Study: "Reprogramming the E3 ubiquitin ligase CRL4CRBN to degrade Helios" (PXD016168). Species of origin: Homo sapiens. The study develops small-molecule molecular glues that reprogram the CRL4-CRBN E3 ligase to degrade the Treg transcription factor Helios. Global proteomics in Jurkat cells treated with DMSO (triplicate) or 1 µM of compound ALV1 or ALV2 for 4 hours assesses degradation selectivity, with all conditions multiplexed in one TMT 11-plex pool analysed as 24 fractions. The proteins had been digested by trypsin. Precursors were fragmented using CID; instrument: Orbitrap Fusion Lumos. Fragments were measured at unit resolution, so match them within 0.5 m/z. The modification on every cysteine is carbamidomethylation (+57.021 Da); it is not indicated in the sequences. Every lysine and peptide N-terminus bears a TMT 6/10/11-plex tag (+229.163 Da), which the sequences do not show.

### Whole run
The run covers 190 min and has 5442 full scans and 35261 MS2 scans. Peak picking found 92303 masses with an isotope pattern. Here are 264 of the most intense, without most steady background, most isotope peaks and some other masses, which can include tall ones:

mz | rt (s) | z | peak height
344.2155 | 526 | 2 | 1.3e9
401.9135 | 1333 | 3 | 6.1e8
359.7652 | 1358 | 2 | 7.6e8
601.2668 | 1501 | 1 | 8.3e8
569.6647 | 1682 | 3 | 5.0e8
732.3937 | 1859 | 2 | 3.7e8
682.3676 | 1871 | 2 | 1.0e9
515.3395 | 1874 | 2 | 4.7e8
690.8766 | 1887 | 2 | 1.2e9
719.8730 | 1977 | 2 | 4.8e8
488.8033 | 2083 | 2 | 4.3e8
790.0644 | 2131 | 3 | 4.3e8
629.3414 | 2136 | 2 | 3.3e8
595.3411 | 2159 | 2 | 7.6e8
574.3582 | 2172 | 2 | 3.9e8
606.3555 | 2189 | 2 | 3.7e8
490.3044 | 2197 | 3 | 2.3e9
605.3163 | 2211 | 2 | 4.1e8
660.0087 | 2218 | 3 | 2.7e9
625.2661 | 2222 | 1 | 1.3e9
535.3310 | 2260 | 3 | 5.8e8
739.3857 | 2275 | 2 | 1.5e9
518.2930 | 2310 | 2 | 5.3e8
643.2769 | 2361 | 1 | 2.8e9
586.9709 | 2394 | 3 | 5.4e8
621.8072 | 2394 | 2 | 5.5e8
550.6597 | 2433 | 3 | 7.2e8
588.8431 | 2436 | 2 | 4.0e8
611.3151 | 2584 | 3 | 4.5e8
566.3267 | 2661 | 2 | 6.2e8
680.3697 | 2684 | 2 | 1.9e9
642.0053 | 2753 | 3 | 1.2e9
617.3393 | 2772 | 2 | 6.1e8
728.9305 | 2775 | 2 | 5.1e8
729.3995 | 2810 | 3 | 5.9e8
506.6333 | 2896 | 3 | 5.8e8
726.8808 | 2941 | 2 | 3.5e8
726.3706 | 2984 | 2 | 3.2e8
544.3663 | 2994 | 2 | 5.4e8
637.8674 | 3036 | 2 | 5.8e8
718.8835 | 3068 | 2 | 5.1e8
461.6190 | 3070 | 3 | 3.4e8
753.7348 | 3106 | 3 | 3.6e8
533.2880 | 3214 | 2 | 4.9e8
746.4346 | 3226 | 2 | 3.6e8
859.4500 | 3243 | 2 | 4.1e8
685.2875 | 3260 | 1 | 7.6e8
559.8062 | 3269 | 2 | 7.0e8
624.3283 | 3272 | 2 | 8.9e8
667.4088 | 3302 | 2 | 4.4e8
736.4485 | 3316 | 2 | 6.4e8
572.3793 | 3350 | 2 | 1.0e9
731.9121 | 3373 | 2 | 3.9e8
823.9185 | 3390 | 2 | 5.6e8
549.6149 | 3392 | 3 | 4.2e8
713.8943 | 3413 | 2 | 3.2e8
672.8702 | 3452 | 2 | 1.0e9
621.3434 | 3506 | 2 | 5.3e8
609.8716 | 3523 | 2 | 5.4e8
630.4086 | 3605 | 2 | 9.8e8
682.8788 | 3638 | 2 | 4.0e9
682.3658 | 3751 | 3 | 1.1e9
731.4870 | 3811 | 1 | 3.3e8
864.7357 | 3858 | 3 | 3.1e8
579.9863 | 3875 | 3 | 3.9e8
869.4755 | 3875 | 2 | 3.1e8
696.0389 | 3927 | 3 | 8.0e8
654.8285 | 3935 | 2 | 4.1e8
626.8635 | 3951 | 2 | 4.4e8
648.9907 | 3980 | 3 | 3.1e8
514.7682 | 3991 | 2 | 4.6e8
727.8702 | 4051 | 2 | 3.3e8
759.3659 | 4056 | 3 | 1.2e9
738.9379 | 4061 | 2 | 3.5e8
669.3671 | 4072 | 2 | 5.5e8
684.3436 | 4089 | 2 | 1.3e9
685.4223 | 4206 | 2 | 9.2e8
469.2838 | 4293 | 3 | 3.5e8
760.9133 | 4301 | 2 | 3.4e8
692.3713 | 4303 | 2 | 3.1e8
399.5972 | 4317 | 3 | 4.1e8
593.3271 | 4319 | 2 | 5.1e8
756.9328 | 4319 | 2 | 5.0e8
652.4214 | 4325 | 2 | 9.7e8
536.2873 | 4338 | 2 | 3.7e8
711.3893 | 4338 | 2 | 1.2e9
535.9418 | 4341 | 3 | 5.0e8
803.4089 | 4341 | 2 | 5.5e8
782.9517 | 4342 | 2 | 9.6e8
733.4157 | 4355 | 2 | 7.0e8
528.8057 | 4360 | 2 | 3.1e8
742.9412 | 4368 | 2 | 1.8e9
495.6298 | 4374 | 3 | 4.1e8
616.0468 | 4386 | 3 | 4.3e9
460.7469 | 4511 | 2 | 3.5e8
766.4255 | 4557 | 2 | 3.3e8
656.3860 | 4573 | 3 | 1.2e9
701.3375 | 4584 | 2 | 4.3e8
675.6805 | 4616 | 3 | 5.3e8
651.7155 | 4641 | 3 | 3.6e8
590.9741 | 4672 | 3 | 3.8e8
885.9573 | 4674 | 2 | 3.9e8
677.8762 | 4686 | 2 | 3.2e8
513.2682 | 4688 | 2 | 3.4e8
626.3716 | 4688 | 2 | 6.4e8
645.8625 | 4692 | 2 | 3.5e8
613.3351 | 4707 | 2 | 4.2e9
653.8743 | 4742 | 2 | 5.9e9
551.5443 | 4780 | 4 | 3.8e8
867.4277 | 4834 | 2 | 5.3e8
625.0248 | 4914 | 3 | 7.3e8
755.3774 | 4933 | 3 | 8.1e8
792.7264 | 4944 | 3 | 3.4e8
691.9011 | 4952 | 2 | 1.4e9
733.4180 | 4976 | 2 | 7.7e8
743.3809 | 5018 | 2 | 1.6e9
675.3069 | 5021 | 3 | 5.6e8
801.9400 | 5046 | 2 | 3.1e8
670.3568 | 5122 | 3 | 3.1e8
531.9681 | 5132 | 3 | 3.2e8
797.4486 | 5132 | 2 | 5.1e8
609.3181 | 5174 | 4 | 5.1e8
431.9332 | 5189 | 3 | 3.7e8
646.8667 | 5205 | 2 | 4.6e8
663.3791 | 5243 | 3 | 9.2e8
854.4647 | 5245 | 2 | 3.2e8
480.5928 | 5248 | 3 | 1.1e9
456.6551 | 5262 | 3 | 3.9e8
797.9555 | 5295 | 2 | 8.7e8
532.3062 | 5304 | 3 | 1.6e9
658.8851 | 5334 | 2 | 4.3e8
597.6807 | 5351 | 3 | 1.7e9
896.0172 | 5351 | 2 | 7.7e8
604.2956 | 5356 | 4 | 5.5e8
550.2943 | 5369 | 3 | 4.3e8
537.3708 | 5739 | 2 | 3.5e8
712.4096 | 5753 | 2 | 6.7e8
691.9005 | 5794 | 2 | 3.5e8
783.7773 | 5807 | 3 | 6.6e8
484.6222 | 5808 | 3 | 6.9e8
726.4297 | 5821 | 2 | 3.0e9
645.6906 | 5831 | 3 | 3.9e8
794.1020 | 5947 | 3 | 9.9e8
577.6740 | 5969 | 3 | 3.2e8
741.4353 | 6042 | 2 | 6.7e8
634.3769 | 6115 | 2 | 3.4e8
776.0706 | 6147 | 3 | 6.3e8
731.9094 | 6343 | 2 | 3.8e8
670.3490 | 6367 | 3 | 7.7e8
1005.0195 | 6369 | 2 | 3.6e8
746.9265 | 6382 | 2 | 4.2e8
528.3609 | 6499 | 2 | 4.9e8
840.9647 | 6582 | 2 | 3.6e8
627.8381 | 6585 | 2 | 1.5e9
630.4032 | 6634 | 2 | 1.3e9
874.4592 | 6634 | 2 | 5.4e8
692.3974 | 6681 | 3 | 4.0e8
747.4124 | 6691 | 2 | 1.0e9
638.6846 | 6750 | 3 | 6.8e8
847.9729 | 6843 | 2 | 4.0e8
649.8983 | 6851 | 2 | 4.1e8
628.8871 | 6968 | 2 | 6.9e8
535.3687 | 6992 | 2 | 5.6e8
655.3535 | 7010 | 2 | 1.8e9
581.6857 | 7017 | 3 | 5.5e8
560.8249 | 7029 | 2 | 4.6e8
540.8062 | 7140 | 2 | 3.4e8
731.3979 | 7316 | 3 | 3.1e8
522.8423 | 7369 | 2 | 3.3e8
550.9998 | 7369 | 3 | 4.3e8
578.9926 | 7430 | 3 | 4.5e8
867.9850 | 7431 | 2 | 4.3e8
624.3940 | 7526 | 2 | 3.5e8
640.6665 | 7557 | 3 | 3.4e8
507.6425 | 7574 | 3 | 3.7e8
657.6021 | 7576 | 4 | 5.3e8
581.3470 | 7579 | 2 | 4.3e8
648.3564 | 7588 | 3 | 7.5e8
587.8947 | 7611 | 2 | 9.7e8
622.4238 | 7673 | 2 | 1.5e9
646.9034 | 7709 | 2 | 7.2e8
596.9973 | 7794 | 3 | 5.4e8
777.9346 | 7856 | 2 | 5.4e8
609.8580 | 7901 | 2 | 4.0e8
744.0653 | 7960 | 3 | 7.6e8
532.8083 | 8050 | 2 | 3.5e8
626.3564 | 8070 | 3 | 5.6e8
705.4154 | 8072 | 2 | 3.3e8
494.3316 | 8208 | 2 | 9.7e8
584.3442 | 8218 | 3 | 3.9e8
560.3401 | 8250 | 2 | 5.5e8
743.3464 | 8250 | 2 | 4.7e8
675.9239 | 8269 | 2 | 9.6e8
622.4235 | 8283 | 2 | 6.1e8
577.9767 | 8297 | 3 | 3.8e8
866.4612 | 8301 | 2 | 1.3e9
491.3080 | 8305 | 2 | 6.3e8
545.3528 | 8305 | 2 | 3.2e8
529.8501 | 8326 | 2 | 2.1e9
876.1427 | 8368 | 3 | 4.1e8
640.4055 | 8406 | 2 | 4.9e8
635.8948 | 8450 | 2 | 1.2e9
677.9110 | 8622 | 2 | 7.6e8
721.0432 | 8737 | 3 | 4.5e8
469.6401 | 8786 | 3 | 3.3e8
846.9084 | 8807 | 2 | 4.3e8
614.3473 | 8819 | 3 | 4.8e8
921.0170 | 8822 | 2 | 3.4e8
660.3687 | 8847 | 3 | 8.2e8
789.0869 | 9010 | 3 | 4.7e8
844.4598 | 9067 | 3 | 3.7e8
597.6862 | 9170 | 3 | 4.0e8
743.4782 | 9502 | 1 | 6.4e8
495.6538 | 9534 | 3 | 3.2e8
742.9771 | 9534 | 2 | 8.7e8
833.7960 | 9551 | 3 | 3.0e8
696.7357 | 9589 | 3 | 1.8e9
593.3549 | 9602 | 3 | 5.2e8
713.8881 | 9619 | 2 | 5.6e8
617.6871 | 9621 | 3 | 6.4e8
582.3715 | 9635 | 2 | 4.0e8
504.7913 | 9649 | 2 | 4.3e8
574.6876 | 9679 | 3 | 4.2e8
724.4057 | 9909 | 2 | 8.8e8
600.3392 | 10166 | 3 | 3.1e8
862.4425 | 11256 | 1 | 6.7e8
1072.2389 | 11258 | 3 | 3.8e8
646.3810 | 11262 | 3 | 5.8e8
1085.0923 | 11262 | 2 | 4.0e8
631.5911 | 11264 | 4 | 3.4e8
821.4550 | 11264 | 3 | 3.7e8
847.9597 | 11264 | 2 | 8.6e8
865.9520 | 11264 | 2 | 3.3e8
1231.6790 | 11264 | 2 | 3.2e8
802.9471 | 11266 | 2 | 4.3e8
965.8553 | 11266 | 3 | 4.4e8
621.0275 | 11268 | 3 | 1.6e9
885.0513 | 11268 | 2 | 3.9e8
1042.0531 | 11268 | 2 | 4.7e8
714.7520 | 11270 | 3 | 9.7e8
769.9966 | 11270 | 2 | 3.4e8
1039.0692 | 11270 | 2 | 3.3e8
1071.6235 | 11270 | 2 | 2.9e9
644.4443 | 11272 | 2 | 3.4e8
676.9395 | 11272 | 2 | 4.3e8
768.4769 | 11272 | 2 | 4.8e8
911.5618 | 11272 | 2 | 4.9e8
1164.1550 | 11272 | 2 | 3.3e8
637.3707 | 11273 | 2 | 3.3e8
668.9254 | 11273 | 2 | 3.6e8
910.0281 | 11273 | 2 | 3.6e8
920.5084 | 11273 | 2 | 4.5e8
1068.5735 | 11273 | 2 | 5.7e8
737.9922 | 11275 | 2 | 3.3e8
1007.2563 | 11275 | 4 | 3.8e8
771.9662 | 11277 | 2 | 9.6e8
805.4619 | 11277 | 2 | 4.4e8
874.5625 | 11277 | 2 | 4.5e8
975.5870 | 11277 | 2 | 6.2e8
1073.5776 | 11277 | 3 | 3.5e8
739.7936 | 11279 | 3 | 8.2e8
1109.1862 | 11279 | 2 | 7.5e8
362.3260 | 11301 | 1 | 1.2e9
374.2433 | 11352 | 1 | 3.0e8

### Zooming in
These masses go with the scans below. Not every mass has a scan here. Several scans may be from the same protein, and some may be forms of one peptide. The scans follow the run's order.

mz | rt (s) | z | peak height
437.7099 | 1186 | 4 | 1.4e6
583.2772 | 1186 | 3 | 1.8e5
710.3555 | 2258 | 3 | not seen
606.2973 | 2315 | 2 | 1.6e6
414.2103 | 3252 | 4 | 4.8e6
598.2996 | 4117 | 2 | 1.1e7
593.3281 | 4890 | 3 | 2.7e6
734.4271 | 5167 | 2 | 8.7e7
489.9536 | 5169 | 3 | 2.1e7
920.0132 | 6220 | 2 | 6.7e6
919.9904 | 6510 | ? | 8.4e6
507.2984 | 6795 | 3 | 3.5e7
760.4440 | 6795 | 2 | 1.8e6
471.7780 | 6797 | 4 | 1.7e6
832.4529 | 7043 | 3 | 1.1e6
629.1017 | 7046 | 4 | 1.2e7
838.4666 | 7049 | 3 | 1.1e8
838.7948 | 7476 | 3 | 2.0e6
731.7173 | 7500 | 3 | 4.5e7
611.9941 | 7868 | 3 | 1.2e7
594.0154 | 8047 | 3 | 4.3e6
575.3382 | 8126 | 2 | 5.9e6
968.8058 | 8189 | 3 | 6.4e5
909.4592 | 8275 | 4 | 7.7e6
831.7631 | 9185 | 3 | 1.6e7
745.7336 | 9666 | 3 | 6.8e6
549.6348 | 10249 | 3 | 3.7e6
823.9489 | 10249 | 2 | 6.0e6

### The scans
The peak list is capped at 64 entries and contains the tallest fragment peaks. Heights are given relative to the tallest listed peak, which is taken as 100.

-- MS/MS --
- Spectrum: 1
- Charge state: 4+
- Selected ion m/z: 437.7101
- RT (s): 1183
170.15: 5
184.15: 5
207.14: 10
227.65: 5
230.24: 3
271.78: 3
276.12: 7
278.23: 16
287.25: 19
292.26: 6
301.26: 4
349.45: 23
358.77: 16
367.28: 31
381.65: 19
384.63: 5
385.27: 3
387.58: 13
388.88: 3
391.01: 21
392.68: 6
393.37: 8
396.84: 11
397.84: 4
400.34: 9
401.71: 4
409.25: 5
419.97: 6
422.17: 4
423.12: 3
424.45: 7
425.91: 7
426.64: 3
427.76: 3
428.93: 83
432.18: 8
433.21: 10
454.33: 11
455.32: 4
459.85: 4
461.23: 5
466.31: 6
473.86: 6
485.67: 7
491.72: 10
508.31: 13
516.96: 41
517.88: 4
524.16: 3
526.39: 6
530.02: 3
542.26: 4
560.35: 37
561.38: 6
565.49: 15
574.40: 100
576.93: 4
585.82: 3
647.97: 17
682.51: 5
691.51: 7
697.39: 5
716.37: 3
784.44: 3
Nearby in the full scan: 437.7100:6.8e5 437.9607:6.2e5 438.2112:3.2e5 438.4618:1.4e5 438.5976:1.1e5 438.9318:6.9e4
Suggested sequence: HSFDTFSHQRPC, 0.99
Peak annotations:
y2	276.12
y5(2+)	349.45
b4(2+)	358.77
b1	367.28
y6(2+)	392.68
y3	432.18
precursor-H2O(4+)	433.21
b2	454.33
b2 M+1	455.32
y7(2+)	466.31
b10(3+)	491.72
y8(2+)	516.96
b7(2+)	526.39
y4-H2O	542.26
y4	560.35
y4 M+1	561.38
y9-H2O(2+)	565.49
y9(2+)	574.40
y10(2+)	647.97
y11(2+)	691.51
y5	697.39
b4	716.37
y6	784.44

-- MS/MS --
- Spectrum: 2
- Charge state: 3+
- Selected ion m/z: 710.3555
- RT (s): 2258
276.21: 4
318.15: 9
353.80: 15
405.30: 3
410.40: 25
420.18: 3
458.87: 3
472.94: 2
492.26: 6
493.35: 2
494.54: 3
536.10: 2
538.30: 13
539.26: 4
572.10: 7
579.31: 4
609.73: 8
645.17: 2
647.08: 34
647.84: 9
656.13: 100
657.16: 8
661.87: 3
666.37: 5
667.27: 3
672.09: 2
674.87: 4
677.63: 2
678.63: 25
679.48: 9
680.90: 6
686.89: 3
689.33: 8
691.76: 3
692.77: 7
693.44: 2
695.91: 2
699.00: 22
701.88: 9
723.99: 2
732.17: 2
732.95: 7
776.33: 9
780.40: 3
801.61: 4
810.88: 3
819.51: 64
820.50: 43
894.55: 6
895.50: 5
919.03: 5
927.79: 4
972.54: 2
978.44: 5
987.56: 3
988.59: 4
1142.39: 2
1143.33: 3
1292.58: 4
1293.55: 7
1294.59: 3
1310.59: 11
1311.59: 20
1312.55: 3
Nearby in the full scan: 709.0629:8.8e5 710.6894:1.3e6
Suggested sequence: GPPGPALPATM(+15.99)NNSSSETR, 0.99
Peak annotations:
y2	276.21
b5(2+)	318.15
b6(2+)	353.80
y3	405.30
b7(2+)	410.40
y4	492.26
y4 M+1	493.35
b4	538.30
b4 M+1	539.26
y5	579.31
y12-H2O(2+)	647.08
y12(2+)	656.13
y6	666.37
b14(2+)	776.33
y7	780.40
b7 or b15(2+)	819.51
y8	894.55
y8 M+1	895.50
b9	987.56
y12-H2O	1292.58
y12-NH3	1293.55
y12-NH3 M+1	1294.59
y12	1310.59

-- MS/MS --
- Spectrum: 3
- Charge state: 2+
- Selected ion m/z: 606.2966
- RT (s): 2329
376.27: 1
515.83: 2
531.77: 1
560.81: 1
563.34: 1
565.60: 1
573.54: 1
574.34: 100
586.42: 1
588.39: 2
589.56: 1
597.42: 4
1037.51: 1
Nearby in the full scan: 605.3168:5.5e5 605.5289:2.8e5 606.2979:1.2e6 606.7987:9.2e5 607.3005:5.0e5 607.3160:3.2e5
Suggested sequence: SNM(+15.99)CWLR, 0.60
Peak annotations:
precursor-H2O(2+)	597.42
b6	1037.51

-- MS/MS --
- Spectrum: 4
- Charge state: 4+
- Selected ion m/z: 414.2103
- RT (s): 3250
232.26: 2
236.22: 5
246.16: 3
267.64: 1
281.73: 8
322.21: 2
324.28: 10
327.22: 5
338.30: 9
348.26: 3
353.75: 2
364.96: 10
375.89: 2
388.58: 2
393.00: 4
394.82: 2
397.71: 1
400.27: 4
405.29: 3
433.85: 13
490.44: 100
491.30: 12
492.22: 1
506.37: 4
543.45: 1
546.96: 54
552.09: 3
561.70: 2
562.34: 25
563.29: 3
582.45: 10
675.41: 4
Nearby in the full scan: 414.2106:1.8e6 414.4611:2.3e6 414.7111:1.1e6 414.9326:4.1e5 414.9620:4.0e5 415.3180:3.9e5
Suggested sequence: TCAILCHIYHH, 0.99
Peak annotations:
b3(2+)	281.73
b4(2+)	338.30
y8(3+)	364.96
b5(2+)	394.82
y6(2+)	433.85
y7(2+)	490.44
y8(2+)	546.96
b3	562.34
b3 M+1	563.29
y9(2+)	582.45
b4	675.41

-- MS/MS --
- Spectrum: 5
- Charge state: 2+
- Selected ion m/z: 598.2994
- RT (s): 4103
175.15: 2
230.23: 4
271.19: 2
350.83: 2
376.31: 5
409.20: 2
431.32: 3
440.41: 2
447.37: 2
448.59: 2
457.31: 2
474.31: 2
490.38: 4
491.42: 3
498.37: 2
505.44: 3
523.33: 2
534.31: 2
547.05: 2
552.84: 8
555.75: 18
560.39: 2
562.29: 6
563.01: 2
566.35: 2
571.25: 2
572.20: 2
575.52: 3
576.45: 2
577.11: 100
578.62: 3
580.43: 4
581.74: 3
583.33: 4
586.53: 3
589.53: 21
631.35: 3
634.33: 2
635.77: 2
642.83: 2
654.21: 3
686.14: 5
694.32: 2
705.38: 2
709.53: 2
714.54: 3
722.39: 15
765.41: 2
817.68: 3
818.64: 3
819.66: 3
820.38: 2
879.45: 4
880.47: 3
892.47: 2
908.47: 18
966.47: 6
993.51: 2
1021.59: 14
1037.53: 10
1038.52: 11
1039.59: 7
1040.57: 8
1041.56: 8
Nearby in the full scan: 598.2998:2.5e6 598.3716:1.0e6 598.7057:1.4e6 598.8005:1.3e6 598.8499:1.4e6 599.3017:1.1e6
Suggested sequence: SNMCWLR, 0.99
Peak annotations:
y1	175.15
b2	431.32
y3-NH3	457.31
y3	474.31
a3	534.31
b3	562.29
precursor-H2O(2+)	589.53
b4	722.39
y5	765.41
y6	879.45
b5	908.47
b6	1021.59

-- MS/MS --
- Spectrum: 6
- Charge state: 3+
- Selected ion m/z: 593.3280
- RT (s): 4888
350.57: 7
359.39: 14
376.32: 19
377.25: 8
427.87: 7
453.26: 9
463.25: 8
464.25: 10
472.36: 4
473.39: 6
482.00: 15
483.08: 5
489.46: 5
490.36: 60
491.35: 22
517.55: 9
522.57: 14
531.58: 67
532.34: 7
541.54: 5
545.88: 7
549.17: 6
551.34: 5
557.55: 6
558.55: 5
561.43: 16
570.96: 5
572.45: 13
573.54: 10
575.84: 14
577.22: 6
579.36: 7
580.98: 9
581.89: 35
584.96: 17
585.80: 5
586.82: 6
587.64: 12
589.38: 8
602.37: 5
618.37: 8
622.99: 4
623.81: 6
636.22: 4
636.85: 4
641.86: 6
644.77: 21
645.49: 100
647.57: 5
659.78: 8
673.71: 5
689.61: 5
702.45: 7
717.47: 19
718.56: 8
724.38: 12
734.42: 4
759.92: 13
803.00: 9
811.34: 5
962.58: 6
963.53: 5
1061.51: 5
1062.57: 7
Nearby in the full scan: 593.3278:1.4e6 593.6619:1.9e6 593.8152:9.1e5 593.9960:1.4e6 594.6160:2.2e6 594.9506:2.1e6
Suggested sequence: FSPPSCGVQVNK, 0.99
Peak annotations:
y4(2+)	359.39
y1	376.32
b6(2+)	453.26
b2	464.25
y2-H2O	472.36
b7(2+)	482.00
y2	490.36
y2 M+1	491.35
y7(2+)	517.55
b8-H2O(2+)	522.57
b8(2+)	531.58
y3-NH3	572.45
precursor-H2O(3+)	587.64
y3	589.38
b10(2+)	644.77
y4	717.47
y4 M+1	718.56
b7	962.58
b7 M+1	963.53
b8	1061.51

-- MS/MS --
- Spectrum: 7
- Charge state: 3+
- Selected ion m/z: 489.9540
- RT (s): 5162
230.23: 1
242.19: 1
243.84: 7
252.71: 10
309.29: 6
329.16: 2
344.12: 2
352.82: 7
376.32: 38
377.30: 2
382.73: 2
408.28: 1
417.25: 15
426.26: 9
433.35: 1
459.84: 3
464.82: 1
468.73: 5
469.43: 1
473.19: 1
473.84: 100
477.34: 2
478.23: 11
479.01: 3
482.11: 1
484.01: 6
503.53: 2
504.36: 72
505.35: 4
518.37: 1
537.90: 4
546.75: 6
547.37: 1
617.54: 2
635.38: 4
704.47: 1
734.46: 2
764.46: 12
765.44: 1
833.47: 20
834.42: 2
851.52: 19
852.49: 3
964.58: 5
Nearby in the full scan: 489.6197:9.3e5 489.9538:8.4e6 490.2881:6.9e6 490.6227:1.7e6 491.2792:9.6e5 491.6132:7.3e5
Suggested sequence: EYLESLQK, 0.99
Peak annotations:
y2(2+)	252.71
y3(2+)	309.29
y4(2+)	352.82
y1	376.32
y1 M+1	377.30
b4(2+)	382.73
y5(2+) or b5-H2O(2+)	417.25
b5(2+)	426.26
y6(2+)	473.84
precursor-H2O(3+)	484.01
y2	504.36
y2 M+1	505.35
b7-H2O(2+)	537.90
b3	635.38
y4	704.47
b4	764.46
b4 M+1	765.44
y5 or b5-H2O	833.47
b5	851.52
b5 M+1	852.49
b6	964.58

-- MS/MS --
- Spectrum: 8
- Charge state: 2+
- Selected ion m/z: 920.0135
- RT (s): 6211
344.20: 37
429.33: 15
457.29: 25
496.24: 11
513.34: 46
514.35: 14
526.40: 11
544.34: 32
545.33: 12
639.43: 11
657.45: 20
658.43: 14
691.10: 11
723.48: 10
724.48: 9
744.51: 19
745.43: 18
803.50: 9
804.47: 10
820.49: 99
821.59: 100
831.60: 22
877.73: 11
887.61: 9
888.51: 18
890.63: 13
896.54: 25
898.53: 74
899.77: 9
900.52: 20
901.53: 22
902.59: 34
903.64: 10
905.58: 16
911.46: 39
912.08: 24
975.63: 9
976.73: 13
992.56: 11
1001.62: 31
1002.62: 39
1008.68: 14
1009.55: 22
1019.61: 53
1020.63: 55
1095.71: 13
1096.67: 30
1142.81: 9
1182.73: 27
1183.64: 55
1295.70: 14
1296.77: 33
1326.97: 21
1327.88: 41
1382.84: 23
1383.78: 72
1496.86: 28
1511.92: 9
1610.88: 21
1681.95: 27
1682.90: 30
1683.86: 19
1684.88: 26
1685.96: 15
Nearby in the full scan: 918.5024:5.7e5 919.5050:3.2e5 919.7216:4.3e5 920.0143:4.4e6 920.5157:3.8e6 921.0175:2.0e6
Suggested sequence: NLSLSSSTPPLPSPGR, 0.99
Peak annotations:
b1	344.20
a2	429.33
b2	457.29
y5-NH3	496.24
y5	513.34
y5 M+1	514.35
b3-H2O	526.40
b3	544.34
b3 M+1	545.33
b4-H2O	639.43
b4	657.45
y7	723.48
b5	744.51
a6 or y8-NH3	803.50
y8	820.49
b6	831.60
a7	890.63
b7-H2O	900.52
b7-NH3	901.53
precursor-H2O(2+)	911.46
b8-H2O	1001.62
y10	1008.68
b8	1019.61
y11	1095.71
y12	1182.73
y13	1295.70
y14	1382.84

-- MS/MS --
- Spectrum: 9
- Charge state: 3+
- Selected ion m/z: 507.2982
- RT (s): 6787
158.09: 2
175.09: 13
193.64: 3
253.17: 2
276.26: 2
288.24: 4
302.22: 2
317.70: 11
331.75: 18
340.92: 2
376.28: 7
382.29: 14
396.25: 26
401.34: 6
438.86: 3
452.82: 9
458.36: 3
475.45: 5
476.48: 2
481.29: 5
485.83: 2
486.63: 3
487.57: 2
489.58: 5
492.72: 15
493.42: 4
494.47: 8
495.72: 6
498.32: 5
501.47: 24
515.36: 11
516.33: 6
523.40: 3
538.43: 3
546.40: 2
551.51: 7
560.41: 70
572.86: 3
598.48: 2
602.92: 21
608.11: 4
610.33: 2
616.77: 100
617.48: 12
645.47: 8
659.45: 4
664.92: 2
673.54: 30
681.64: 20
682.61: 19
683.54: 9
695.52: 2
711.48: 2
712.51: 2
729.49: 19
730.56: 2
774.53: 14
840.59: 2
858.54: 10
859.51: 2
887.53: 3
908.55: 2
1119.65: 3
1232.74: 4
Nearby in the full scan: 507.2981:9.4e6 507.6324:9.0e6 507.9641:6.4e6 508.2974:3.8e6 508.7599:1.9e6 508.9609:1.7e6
Suggested sequence: RFEELTNLIR, 0.99
Peak annotations:
y1	175.09
b1(2+)	193.64
y2	288.24
b3(2+)	331.75
b4(2+)	396.25
y3	401.34
b5(2+)	452.82
y8(2+) or b6-H2O(2+)	494.47
y4-NH3	498.32
precursor-H2O(3+)	501.47
y4	515.36
b7-H2O(2+)	551.51
b7(2+)	560.41
b8(2+)	616.77
b3-NH3	645.47
b9(2+)	673.54
y6	729.49
y6 M+1	730.56
y7	858.54
y7 M+1	859.51
b5-NH3	887.53
b7	1119.65
b8	1232.74

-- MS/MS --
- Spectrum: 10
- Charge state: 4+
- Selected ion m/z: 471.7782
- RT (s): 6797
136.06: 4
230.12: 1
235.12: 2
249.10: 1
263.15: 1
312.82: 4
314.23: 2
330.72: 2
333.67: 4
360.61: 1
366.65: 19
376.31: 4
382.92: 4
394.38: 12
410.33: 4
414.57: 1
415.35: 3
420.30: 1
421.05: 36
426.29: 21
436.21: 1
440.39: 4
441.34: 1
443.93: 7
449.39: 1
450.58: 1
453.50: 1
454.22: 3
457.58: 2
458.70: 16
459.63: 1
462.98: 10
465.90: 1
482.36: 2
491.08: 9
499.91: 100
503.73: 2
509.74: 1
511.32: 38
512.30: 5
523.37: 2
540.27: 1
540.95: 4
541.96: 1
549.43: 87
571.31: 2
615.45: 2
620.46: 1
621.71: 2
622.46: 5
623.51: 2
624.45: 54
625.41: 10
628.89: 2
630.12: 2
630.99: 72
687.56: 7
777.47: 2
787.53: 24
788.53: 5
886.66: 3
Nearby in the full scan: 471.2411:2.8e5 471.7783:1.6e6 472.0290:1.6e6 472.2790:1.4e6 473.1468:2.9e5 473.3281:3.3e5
Suggested sequence: PLALYVFSHNHK, 0.99
Peak annotations:
imm(Y)	136.06
y7(3+)	366.65
y1	376.31
y4(2+)	382.92
b5(2+)	394.38
y8(3+)	421.05
y5(2+)	426.29
b2	440.39
b2 M+1	441.34
b6(2+)	443.93
y9(3+)	458.70
y6-H2O(2+)	491.08
y6(2+)	499.91
b3	511.32
b3 M+1	512.30
y7(2+)	549.43
b4	624.45
b4 M+1	625.41
y8(2+)	630.99
y9(2+)	687.56
b5	787.53
b5 M+1	788.53
b6	886.66

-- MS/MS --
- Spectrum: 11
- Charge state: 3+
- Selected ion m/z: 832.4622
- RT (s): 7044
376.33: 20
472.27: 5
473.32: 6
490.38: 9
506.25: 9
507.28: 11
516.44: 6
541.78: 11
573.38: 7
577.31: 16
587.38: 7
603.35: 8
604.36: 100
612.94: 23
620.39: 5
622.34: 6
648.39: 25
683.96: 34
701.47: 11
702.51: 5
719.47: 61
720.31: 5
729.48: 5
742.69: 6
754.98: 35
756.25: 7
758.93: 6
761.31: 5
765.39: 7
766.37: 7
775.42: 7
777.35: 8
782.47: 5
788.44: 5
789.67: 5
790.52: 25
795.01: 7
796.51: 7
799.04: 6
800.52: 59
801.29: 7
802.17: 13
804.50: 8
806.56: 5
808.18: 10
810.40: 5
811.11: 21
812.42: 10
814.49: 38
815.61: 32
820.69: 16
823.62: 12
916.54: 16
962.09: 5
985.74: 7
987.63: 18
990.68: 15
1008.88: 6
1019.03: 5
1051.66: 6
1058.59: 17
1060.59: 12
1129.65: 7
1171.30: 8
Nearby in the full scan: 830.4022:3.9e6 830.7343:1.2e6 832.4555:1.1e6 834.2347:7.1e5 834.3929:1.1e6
Suggested sequence: LAQQQAAAAAAAAAAASQQGS(-18.01)AK, 0.40
Peak annotations:
y1	376.33
y3	516.44
y4	573.38
b11(2+)	612.94
b12(2+)	648.39
b13(2+)	683.96
y5	701.47
y5 M+1	702.51
b14(2+)	719.47
b15(2+)	754.98
b16(2+)	790.52
y6-NH3	812.42
y7	916.54
b19(2+)	962.09
y8	987.63
b20(2+)	990.68
b22-H2O(2+)	1051.66
y9	1058.59
b22(2+)	1060.59
y10	1129.65

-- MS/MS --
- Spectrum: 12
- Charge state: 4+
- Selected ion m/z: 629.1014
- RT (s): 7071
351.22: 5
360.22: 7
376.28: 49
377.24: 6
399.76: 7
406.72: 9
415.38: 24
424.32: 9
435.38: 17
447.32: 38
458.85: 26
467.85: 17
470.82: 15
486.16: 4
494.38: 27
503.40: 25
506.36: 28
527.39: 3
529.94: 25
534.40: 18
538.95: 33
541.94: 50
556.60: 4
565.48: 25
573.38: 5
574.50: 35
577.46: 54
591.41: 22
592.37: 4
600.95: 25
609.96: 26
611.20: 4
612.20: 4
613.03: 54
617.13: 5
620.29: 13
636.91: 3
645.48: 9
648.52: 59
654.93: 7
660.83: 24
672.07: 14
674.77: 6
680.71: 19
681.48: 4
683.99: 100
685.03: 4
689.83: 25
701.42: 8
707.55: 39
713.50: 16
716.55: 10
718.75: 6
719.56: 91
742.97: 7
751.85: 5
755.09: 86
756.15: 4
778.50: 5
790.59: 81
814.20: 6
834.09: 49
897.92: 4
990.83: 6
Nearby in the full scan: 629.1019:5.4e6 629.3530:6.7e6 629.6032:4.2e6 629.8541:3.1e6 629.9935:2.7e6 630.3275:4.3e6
Suggested sequence: LAQQQAAAAAAAAAAASQQGSAK, 0.99
Peak annotations:
y5(2+)	360.22
y1	376.28
y1 M+1	377.24
y6(2+)	424.32
y2	447.32
y7(2+)	467.85
y8(2+)	503.40
y3	534.40
y9(2+)	538.95
y4-H2O	573.38
y10(2+)	574.50
y4	591.41
y4 M+1	592.37
y11-H2O(2+)	600.95
y11(2+)	609.96
b11(2+)	613.03
y12(2+)	645.48
b12(2+)	648.52
y13-H2O(2+)	672.07
y13(2+)	680.71
b13(2+)	683.99
y5-H2O	701.42
y14(2+)	716.55
y5 or b14(2+)	719.56
y15(2+)	751.85
b15(2+)	755.09
b16(2+)	790.59
b17(2+)	834.09

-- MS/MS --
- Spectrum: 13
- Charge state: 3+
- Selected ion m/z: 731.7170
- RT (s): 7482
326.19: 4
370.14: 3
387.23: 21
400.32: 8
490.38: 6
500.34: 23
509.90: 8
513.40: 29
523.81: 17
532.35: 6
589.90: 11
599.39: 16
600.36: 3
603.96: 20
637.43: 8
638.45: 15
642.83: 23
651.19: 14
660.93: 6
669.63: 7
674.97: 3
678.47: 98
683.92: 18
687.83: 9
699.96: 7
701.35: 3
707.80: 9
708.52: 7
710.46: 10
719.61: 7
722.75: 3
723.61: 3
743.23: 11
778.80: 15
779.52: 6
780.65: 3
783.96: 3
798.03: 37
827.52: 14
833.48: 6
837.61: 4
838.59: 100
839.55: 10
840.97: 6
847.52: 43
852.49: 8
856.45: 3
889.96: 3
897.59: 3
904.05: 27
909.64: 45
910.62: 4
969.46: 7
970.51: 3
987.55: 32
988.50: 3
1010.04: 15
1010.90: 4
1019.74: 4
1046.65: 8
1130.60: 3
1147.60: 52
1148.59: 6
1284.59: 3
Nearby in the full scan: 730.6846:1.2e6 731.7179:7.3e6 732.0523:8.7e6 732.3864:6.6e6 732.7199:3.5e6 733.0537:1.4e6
Suggested sequence: GIIPLDAHCCVEVLPDR, 0.99
Peak annotations:
y3	387.23
b2	400.32
y4	500.34
b3	513.40
b8(2+)	523.81
y5	599.39
y5 M+1	600.36
b9(2+)	603.96
y10(2+)	642.83
y11(2+)	678.47
b10(2+)	683.92
y6-H2O	710.46
b5	723.61
b12(2+)	798.03
y7	827.52
b6	838.59
b6 M+1	839.55
y14(2+)	840.97
b13(2+)	847.52
y15(2+)	897.59
b14(2+)	904.05
b7	909.64
b7 M+1	910.62
y8	987.55
y8 M+1	988.50
b16(2+)	1010.04
b8	1046.65
y9-NH3	1130.60
y9	1147.60
y9 M+1	1148.59
y10	1284.59

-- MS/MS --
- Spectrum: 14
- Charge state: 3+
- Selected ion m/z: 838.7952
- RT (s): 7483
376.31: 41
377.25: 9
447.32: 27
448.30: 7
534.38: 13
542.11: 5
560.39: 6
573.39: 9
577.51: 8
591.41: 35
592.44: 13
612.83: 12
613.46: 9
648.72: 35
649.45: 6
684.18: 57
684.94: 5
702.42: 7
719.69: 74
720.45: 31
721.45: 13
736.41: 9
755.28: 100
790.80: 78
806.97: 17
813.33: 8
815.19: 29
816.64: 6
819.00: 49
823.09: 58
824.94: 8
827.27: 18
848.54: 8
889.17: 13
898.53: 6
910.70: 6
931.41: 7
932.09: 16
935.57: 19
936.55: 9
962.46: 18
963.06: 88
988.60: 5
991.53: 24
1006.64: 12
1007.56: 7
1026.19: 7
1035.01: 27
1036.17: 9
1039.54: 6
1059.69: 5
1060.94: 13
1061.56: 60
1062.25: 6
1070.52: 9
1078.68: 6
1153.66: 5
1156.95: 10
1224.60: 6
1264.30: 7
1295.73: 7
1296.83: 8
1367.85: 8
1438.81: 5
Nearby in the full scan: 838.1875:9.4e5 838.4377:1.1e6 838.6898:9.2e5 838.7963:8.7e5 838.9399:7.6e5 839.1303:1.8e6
Against scan 12, the neutral mass is about 0.99 Da heavier. Recurring here: that scan's b12(2+), b13(2+), b15(2+), b16(2+), y1, y2, y3 and y4.
Suggested sequence: LAQQQAAAAAAAAAAASQQ(+0.98)GSAK, 0.75; LAQQQAAAAAAAAAAASQ(+0.98)QGSAK, 0.25
Localization is not certain.
Peak annotations for the leading candidate:
y1	376.31
y1 M+1	377.25
y2	447.32
y2 M+1	448.30
y3	534.38
y4-H2O	573.39
b10(2+)	577.51
y4	591.41
y4 M+1	592.44
b11(2+)	612.83
b12(2+)	648.72
b13(2+)	684.18
y5-H2O	702.42
b14(2+)	719.69
y5	720.45
y5 M+1	721.45
b15(2+)	755.28
b16(2+)	790.80
b17-H2O(2+)	824.94
y6	848.54
b18-H2O(2+)	889.17
y7	935.57
y7 M+1	936.55
b19(2+)	962.46
y8-H2O	988.60
y8	1006.64
y8 M+1	1007.56
b21(2+)	1035.01
y9-H2O	1059.69
b22(2+)	1070.52
b10	1153.66
b11	1224.60
b12	1295.73

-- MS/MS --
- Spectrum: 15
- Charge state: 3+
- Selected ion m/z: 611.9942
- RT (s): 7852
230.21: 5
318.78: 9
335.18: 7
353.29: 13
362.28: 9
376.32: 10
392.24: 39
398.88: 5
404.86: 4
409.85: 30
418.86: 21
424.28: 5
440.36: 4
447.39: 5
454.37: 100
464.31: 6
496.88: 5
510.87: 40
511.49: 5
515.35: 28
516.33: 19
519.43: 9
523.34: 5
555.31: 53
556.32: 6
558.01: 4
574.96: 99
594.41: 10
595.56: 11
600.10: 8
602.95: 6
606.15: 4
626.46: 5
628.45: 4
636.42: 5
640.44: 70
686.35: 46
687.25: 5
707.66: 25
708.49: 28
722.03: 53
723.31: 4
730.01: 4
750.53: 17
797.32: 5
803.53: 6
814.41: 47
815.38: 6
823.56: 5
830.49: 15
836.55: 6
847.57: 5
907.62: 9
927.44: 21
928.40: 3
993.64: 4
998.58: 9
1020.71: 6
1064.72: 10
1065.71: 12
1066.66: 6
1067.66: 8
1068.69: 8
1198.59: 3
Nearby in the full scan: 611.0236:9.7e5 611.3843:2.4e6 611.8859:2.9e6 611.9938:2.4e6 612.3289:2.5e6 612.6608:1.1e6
Suggested sequence: GHVLSLALQMYGCR, 0.99
Peak annotations:
b4(2+)	318.78
y2	335.18
b5(2+)	362.28
y3	392.24
b6(2+)	418.86
b2	424.28
b7(2+)	454.37
y7(2+)	464.31
b8(2+)	510.87
b3	523.34
y4	555.31
b9(2+)	574.96
y10(2+)	600.10
b4	636.42
b10(2+)	640.44
y5	686.35
y5 M+1	687.25
b11(2+)	722.03
b12(2+)	750.53
y6-NH3	797.32
y6	814.41
y6 M+1	815.38
b13(2+)	830.49
b6	836.55
b7	907.62
y7	927.44
y7 M+1	928.40
y8	998.58
b8	1020.71
y10	1198.59

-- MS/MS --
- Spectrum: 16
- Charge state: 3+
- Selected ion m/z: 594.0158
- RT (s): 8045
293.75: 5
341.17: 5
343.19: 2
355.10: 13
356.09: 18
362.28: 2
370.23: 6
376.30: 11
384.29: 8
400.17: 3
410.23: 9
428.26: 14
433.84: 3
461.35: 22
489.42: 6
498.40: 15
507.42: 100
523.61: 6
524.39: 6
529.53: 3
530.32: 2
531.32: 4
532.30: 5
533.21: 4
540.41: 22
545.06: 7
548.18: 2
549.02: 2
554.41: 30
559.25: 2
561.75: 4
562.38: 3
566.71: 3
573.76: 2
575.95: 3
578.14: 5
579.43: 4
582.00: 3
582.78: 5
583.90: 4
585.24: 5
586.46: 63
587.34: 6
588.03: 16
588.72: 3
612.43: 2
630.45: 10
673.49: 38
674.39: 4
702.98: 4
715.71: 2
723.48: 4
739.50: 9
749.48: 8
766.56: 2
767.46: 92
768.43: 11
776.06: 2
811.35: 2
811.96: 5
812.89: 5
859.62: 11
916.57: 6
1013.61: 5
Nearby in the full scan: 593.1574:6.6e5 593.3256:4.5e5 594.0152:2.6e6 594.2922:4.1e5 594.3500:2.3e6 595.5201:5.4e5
Suggested sequence: IWTHPGWSPLK, 0.99
Peak annotations:
y1	376.30
b6(2+)	461.35
y2	489.42
y7-H2O(2+)	498.40
y7(2+)	507.42
b7(2+)	554.41
y8(2+)	575.95
y3	586.46
y3 M+1	587.34
precursor-H2O(3+)	588.03
b3-H2O	612.43
b3	630.45
y4	673.49
y4 M+1	674.39
b10(2+)	702.98
a4	739.50
b4-H2O	749.48
b4	767.46
b4 M+1	768.43
y5	859.62
y6	916.57
y7	1013.61

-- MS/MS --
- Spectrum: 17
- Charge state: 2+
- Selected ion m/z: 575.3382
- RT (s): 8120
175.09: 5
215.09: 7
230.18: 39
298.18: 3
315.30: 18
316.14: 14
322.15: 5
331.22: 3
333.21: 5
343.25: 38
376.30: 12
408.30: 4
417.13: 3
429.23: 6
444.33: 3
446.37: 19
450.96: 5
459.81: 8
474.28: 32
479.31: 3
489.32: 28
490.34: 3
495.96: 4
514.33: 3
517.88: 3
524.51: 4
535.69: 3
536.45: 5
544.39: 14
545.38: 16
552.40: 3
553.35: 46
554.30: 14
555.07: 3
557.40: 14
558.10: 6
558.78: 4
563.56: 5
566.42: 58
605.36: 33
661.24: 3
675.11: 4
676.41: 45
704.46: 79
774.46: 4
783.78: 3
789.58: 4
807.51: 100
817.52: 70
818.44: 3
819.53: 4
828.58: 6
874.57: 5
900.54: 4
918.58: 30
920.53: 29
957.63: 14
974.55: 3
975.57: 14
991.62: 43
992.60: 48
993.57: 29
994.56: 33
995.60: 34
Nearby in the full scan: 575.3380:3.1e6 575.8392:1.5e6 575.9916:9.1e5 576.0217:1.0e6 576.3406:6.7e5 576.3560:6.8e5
Suggested sequence: LMMVLTGR, 0.99
Peak annotations:
y1	175.09
a1	315.30
y3	333.21
b1	343.25
y4-NH3	429.23
a2 or y4	446.37
b2	474.28
y5	545.38
precursor-H2O(2+)	566.42
b3	605.36
y6	676.41
b4	704.46
y7	807.51
b5	817.52
b5 M+1	818.44
b6-H2O	900.54
b6	918.58
b7-H2O	957.63
b7	975.57

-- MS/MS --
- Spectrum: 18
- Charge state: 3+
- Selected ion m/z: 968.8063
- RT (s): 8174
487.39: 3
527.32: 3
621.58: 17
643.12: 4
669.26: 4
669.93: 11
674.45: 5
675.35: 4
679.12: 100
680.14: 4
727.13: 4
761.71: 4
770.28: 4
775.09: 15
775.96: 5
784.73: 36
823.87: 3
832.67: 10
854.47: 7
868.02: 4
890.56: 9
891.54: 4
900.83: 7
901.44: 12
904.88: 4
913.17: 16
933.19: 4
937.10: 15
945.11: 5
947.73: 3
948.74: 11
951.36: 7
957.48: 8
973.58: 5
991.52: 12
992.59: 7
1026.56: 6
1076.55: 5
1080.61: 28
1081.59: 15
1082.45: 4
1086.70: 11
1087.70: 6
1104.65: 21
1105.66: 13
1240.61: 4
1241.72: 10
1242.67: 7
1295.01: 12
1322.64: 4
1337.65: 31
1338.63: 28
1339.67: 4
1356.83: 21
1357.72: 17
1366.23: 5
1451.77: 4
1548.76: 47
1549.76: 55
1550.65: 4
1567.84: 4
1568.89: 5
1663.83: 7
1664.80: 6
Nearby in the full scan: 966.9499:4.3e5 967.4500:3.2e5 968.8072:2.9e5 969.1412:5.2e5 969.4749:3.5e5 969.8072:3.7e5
Suggested sequence: SPLFSETIHDPNPCPESSASFLSR, 0.99
Peak annotations:
b3	527.32
b9(2+)	621.58
y12(2+)	669.26
b4	674.45
b10(2+)	679.12
y14(2+)	775.09
b12(2+)	784.73
y15(2+)	832.67
y8	854.47
b6	890.56
b6 M+1	891.54
b14(2+)	913.17
y17(2+)	957.48
b7-H2O	973.58
b7	991.52
b7 M+1	992.59
y10	1080.61
y10 M+1	1081.59
b8-H2O	1086.70
b8-H2O M+1	1087.70
b8	1104.65
b8 M+1	1105.66
y11	1240.61
b9	1241.72
b9 M+1	1242.67
y23(2+)	1295.01
y12	1337.65
y12 M+1	1338.63
b10 or b23-H2O(2+)	1356.83
y13	1451.77
y14	1548.76
b12-H2O	1549.76
b12-H2O M+1	1550.65
b12	1567.84
y15	1663.83

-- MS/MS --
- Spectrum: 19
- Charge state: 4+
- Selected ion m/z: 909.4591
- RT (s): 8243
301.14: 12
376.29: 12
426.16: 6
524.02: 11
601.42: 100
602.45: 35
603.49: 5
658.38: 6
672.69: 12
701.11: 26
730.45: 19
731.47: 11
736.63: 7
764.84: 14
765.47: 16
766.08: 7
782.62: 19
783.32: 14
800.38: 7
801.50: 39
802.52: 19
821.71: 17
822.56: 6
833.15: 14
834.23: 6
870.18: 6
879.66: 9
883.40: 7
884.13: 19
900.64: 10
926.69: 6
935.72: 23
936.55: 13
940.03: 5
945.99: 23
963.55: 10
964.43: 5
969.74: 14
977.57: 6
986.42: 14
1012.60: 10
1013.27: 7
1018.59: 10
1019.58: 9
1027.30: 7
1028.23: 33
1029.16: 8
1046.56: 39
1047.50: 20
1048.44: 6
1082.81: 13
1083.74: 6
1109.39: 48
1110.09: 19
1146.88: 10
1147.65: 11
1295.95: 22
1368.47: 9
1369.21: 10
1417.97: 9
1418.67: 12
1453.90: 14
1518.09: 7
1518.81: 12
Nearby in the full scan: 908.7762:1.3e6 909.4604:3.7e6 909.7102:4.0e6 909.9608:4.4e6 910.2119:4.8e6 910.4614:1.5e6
Suggested sequence: TAQQN(+0.98)GDTPEAQGLDITTYGESNLVAEPQK, 0.90
Peak annotations:
y1	376.29
b8(2+)	524.02
y3	601.42
y3 M+1	602.45
b4	658.38
y10(2+) or b11(2+)	672.69
y11(2+)	701.11
y4	730.45
y4 M+1	731.47
y12(2+)	782.62
y5	801.50
y5 M+1	802.52
y13(2+)	833.15
b15-H2O(2+)	870.18
y6	900.64
b16-H2O(2+)	926.69
b16(2+)	935.72
y15(2+)	940.03
b17(2+)	986.42
a8	1018.59
b8	1046.56
b8 M+1	1047.50
y18(2+)	1082.81
b19-H2O(2+)	1109.39
y19(2+) or b20(2+)	1146.88
b24(2+)	1368.47
b25(2+)	1417.97
b27(2+)	1518.09

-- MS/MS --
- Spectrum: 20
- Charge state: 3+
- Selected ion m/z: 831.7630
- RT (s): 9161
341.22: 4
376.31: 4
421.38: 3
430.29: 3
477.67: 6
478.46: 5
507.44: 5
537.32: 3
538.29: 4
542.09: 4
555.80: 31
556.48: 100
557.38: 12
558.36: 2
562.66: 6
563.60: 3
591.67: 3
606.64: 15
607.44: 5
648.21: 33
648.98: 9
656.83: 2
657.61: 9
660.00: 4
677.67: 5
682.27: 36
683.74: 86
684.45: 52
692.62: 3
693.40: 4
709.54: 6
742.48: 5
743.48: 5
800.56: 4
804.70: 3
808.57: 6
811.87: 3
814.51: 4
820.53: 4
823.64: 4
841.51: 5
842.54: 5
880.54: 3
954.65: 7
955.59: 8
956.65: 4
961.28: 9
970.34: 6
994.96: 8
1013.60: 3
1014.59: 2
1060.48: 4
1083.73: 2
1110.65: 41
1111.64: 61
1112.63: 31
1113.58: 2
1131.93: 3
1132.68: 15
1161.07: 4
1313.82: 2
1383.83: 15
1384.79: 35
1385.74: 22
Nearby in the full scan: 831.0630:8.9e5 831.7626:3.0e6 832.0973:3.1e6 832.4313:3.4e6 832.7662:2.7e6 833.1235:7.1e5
Suggested sequence: EAPWQIQETAPPSSWPQVGR, 0.90
Peak annotations:
b2	430.29
y10(2+)	555.80
y5	556.48
y5 M+1	557.38
y11(2+)	591.67
b8(2+)	606.64
b10-H2O(2+)	683.74
b10(2+)	692.62
y6	742.48
b5	841.51
b6	954.65
y9	1013.60
y9 M+1	1014.59
y10	1110.65
b10	1383.83

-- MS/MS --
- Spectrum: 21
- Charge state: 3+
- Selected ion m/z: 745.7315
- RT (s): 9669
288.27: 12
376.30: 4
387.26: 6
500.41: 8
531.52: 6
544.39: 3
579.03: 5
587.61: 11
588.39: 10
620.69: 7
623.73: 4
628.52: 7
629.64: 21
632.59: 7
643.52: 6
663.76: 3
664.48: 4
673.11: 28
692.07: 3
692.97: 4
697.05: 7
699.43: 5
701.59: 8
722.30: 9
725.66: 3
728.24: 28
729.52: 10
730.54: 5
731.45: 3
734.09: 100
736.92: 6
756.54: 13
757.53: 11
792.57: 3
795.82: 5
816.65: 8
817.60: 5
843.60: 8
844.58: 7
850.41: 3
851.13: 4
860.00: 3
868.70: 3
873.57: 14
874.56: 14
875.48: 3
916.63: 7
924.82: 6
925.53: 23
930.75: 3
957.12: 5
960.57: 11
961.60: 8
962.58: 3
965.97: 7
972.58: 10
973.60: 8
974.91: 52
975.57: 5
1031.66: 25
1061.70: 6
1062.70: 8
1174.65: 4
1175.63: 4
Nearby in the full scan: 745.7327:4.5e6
Suggested sequence: IWNLSEN(+0.98)STSGSTQLVLR, 0.80; IWN(+0.98)LSENSTSGSTQLVLR, 0.10
Localization is not certain.
Peak annotations for the leading candidate:
y2	288.27
y3	387.26
y4	500.41
y10(2+)	531.52
y5	628.52
b9-H2O(2+)	629.64
y12(2+)	632.59
b3	643.52
b10-H2O(2+)	673.11
y13(2+)	697.05
y6	729.52
y6 M+1	730.54
b4	756.54
y7	816.65
y7 M+1	817.60
b5	843.60
y8	873.57
y9	960.57
y9 M+1	961.60
b6	972.58
b6 M+1	973.60
b16(2+)	974.91
y10	1061.70
b8	1174.65

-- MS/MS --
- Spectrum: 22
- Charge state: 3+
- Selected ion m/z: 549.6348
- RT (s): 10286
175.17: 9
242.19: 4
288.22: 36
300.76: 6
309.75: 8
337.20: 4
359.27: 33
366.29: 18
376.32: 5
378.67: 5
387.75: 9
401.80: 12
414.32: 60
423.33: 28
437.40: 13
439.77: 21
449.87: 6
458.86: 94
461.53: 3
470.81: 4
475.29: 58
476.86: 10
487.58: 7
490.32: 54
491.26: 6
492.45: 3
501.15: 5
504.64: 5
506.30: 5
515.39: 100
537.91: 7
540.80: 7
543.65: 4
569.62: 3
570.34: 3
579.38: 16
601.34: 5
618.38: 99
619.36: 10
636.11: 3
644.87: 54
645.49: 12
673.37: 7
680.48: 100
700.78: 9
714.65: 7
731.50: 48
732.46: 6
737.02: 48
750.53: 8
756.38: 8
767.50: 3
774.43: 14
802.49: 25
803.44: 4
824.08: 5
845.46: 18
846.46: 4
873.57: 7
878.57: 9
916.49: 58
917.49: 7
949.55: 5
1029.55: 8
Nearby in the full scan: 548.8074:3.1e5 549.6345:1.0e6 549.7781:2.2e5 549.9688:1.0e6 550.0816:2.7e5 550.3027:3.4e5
Suggested sequence: QEWTAAIQMAIR, 0.99
Peak annotations:
y1	175.17
y2	288.22
y5(2+)	309.75
y3	359.27
y6(2+)	366.29
b4(2+)	387.75
y7(2+)	401.80
b5(2+)	423.33
y8(2+)	437.40
b6-H2O(2+)	449.87
b6(2+)	458.86
y4	490.32
y4 M+1	491.26
b7-H2O(2+)	506.30
b7(2+)	515.39
b8-H2O(2+)	570.34
b8(2+)	579.38
y5-NH3	601.34
y5	618.38
y5 M+1	619.36
b9(2+)	644.87
b3	673.37
b10(2+)	680.48
y6	731.50
y6 M+1	732.46
b11(2+)	737.02
b4-H2O	756.38
b4	774.43
y7	802.49
y7 M+1	803.44
b5	845.46
b5 M+1	846.46
y8	873.57
b6	916.49
b6 M+1	917.49
b7	1029.55

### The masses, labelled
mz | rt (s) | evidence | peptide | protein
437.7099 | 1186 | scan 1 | HSFDTFSHQRPC | ALDH3A2
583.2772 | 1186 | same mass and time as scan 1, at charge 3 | HSFDTFSHQRPC | ALDH3A2
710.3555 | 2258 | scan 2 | GPPGPALPATM(+15.99)NNSSSETR | NCAPH
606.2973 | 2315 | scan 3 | SNM(+15.99)CWLR (uncertain) | PMPCB, if the peptide is right
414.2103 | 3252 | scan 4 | TCAILCHIYHH | EIF3C (or a close relative)
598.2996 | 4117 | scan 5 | SNMCWLR | PMPCB
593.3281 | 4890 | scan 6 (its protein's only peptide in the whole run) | FSPPSCGVQVNK | B3GALNT2 (rests on one peptide)
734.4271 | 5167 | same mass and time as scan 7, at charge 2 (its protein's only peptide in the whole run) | EYLESLQK | CDCA7L (rests on one peptide)
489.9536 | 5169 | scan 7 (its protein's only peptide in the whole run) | EYLESLQK | CDCA7L (rests on one peptide)
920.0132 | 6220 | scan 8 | NLSLSSSTPPLPSPGR | WIPF1
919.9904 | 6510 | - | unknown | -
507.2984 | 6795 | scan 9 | RFEELTNLIR | EIF3C (or a close relative)
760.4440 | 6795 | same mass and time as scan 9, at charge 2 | RFEELTNLIR | EIF3C (or a close relative)
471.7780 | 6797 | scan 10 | PLALYVFSHNHK | ALDH3A2
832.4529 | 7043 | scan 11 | LAQQQAAAAAAAAAAASQQGS(-18.01)AK (only a guess) | TBL1XR1, if the peptide is right
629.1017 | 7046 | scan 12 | LAQQQAAAAAAAAAAASQQGSAK | TBL1XR1
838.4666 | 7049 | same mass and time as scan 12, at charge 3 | LAQQQAAAAAAAAAAASQQGSAK | TBL1XR1
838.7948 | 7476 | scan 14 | LAQQQAAAAAAAAAAASQQ(+0.98)GSAK (site uncertain) | TBL1XR1
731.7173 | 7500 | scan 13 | GIIPLDAHCCVEVLPDR | DEF6
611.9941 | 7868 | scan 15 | GHVLSLALQMYGCR | PUM1
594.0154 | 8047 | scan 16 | IWTHPGWSPLK | PRPF4
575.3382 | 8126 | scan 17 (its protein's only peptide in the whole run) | LMMVLTGR | CHST11 (rests on one peptide)
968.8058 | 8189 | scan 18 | SPLFSETIHDPNPCPESSASFLSR | ABCC1
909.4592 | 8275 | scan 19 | TAQQN(+0.98)GDTPEAQGLDITTYGESNLVAEPQK | NCAPH
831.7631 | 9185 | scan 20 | EAPWQIQETAPPSSWPQVGR | ABCC1
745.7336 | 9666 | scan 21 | IWNLSEN(+0.98)STSGSTQLVLR (site uncertain) | TBL1XR1
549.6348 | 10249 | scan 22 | QEWTAAIQMAIR | DEF6
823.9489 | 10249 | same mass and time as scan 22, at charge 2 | QEWTAAIQMAIR | DEF6

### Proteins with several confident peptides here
- Scans 1 and 10: 2 peptides of Aldehyde dehydrogenase family 3 member A2 (ALDH3A2, P51648). These scans cover residues 358-369 and 414-425 of its 485 residues.
- Scans 2 and 19: 2 peptides of Condensin complex subunit 2 (NCAPH, Q15003). These scans cover residues 2-20 and 598-627 of its 741 residues.
- Scans 4 and 9: 2 peptides of Eukaryotic translation initiation factor 3 subunit C (EIF3C, Q99613). These scans cover residues 56-65 and 566-576 of its 913 residues. Each could also come from a close relative.
- Scans 12, 14 and 21: 2 peptides of F-box-like/WD repeat-containing protein TBL1XR1 (TBL1XR1, Q9BZK7). These scans cover residues 103-125 and 195-212 of its 514 residues. Scan 11 may belong here too.
- Scans 13 and 22: 2 peptides of Differentially expressed in FDCP 6 homolog (DEF6, Q9H4E7). These scans cover residues 258-274 and 301-312 of its 631 residues.
- Scans 18 and 20: 2 peptides of Multidrug resistance-associated protein 1 (ABCC1, P33527). These scans cover residues 195-218 and 1273-1292 of its 1531 residues.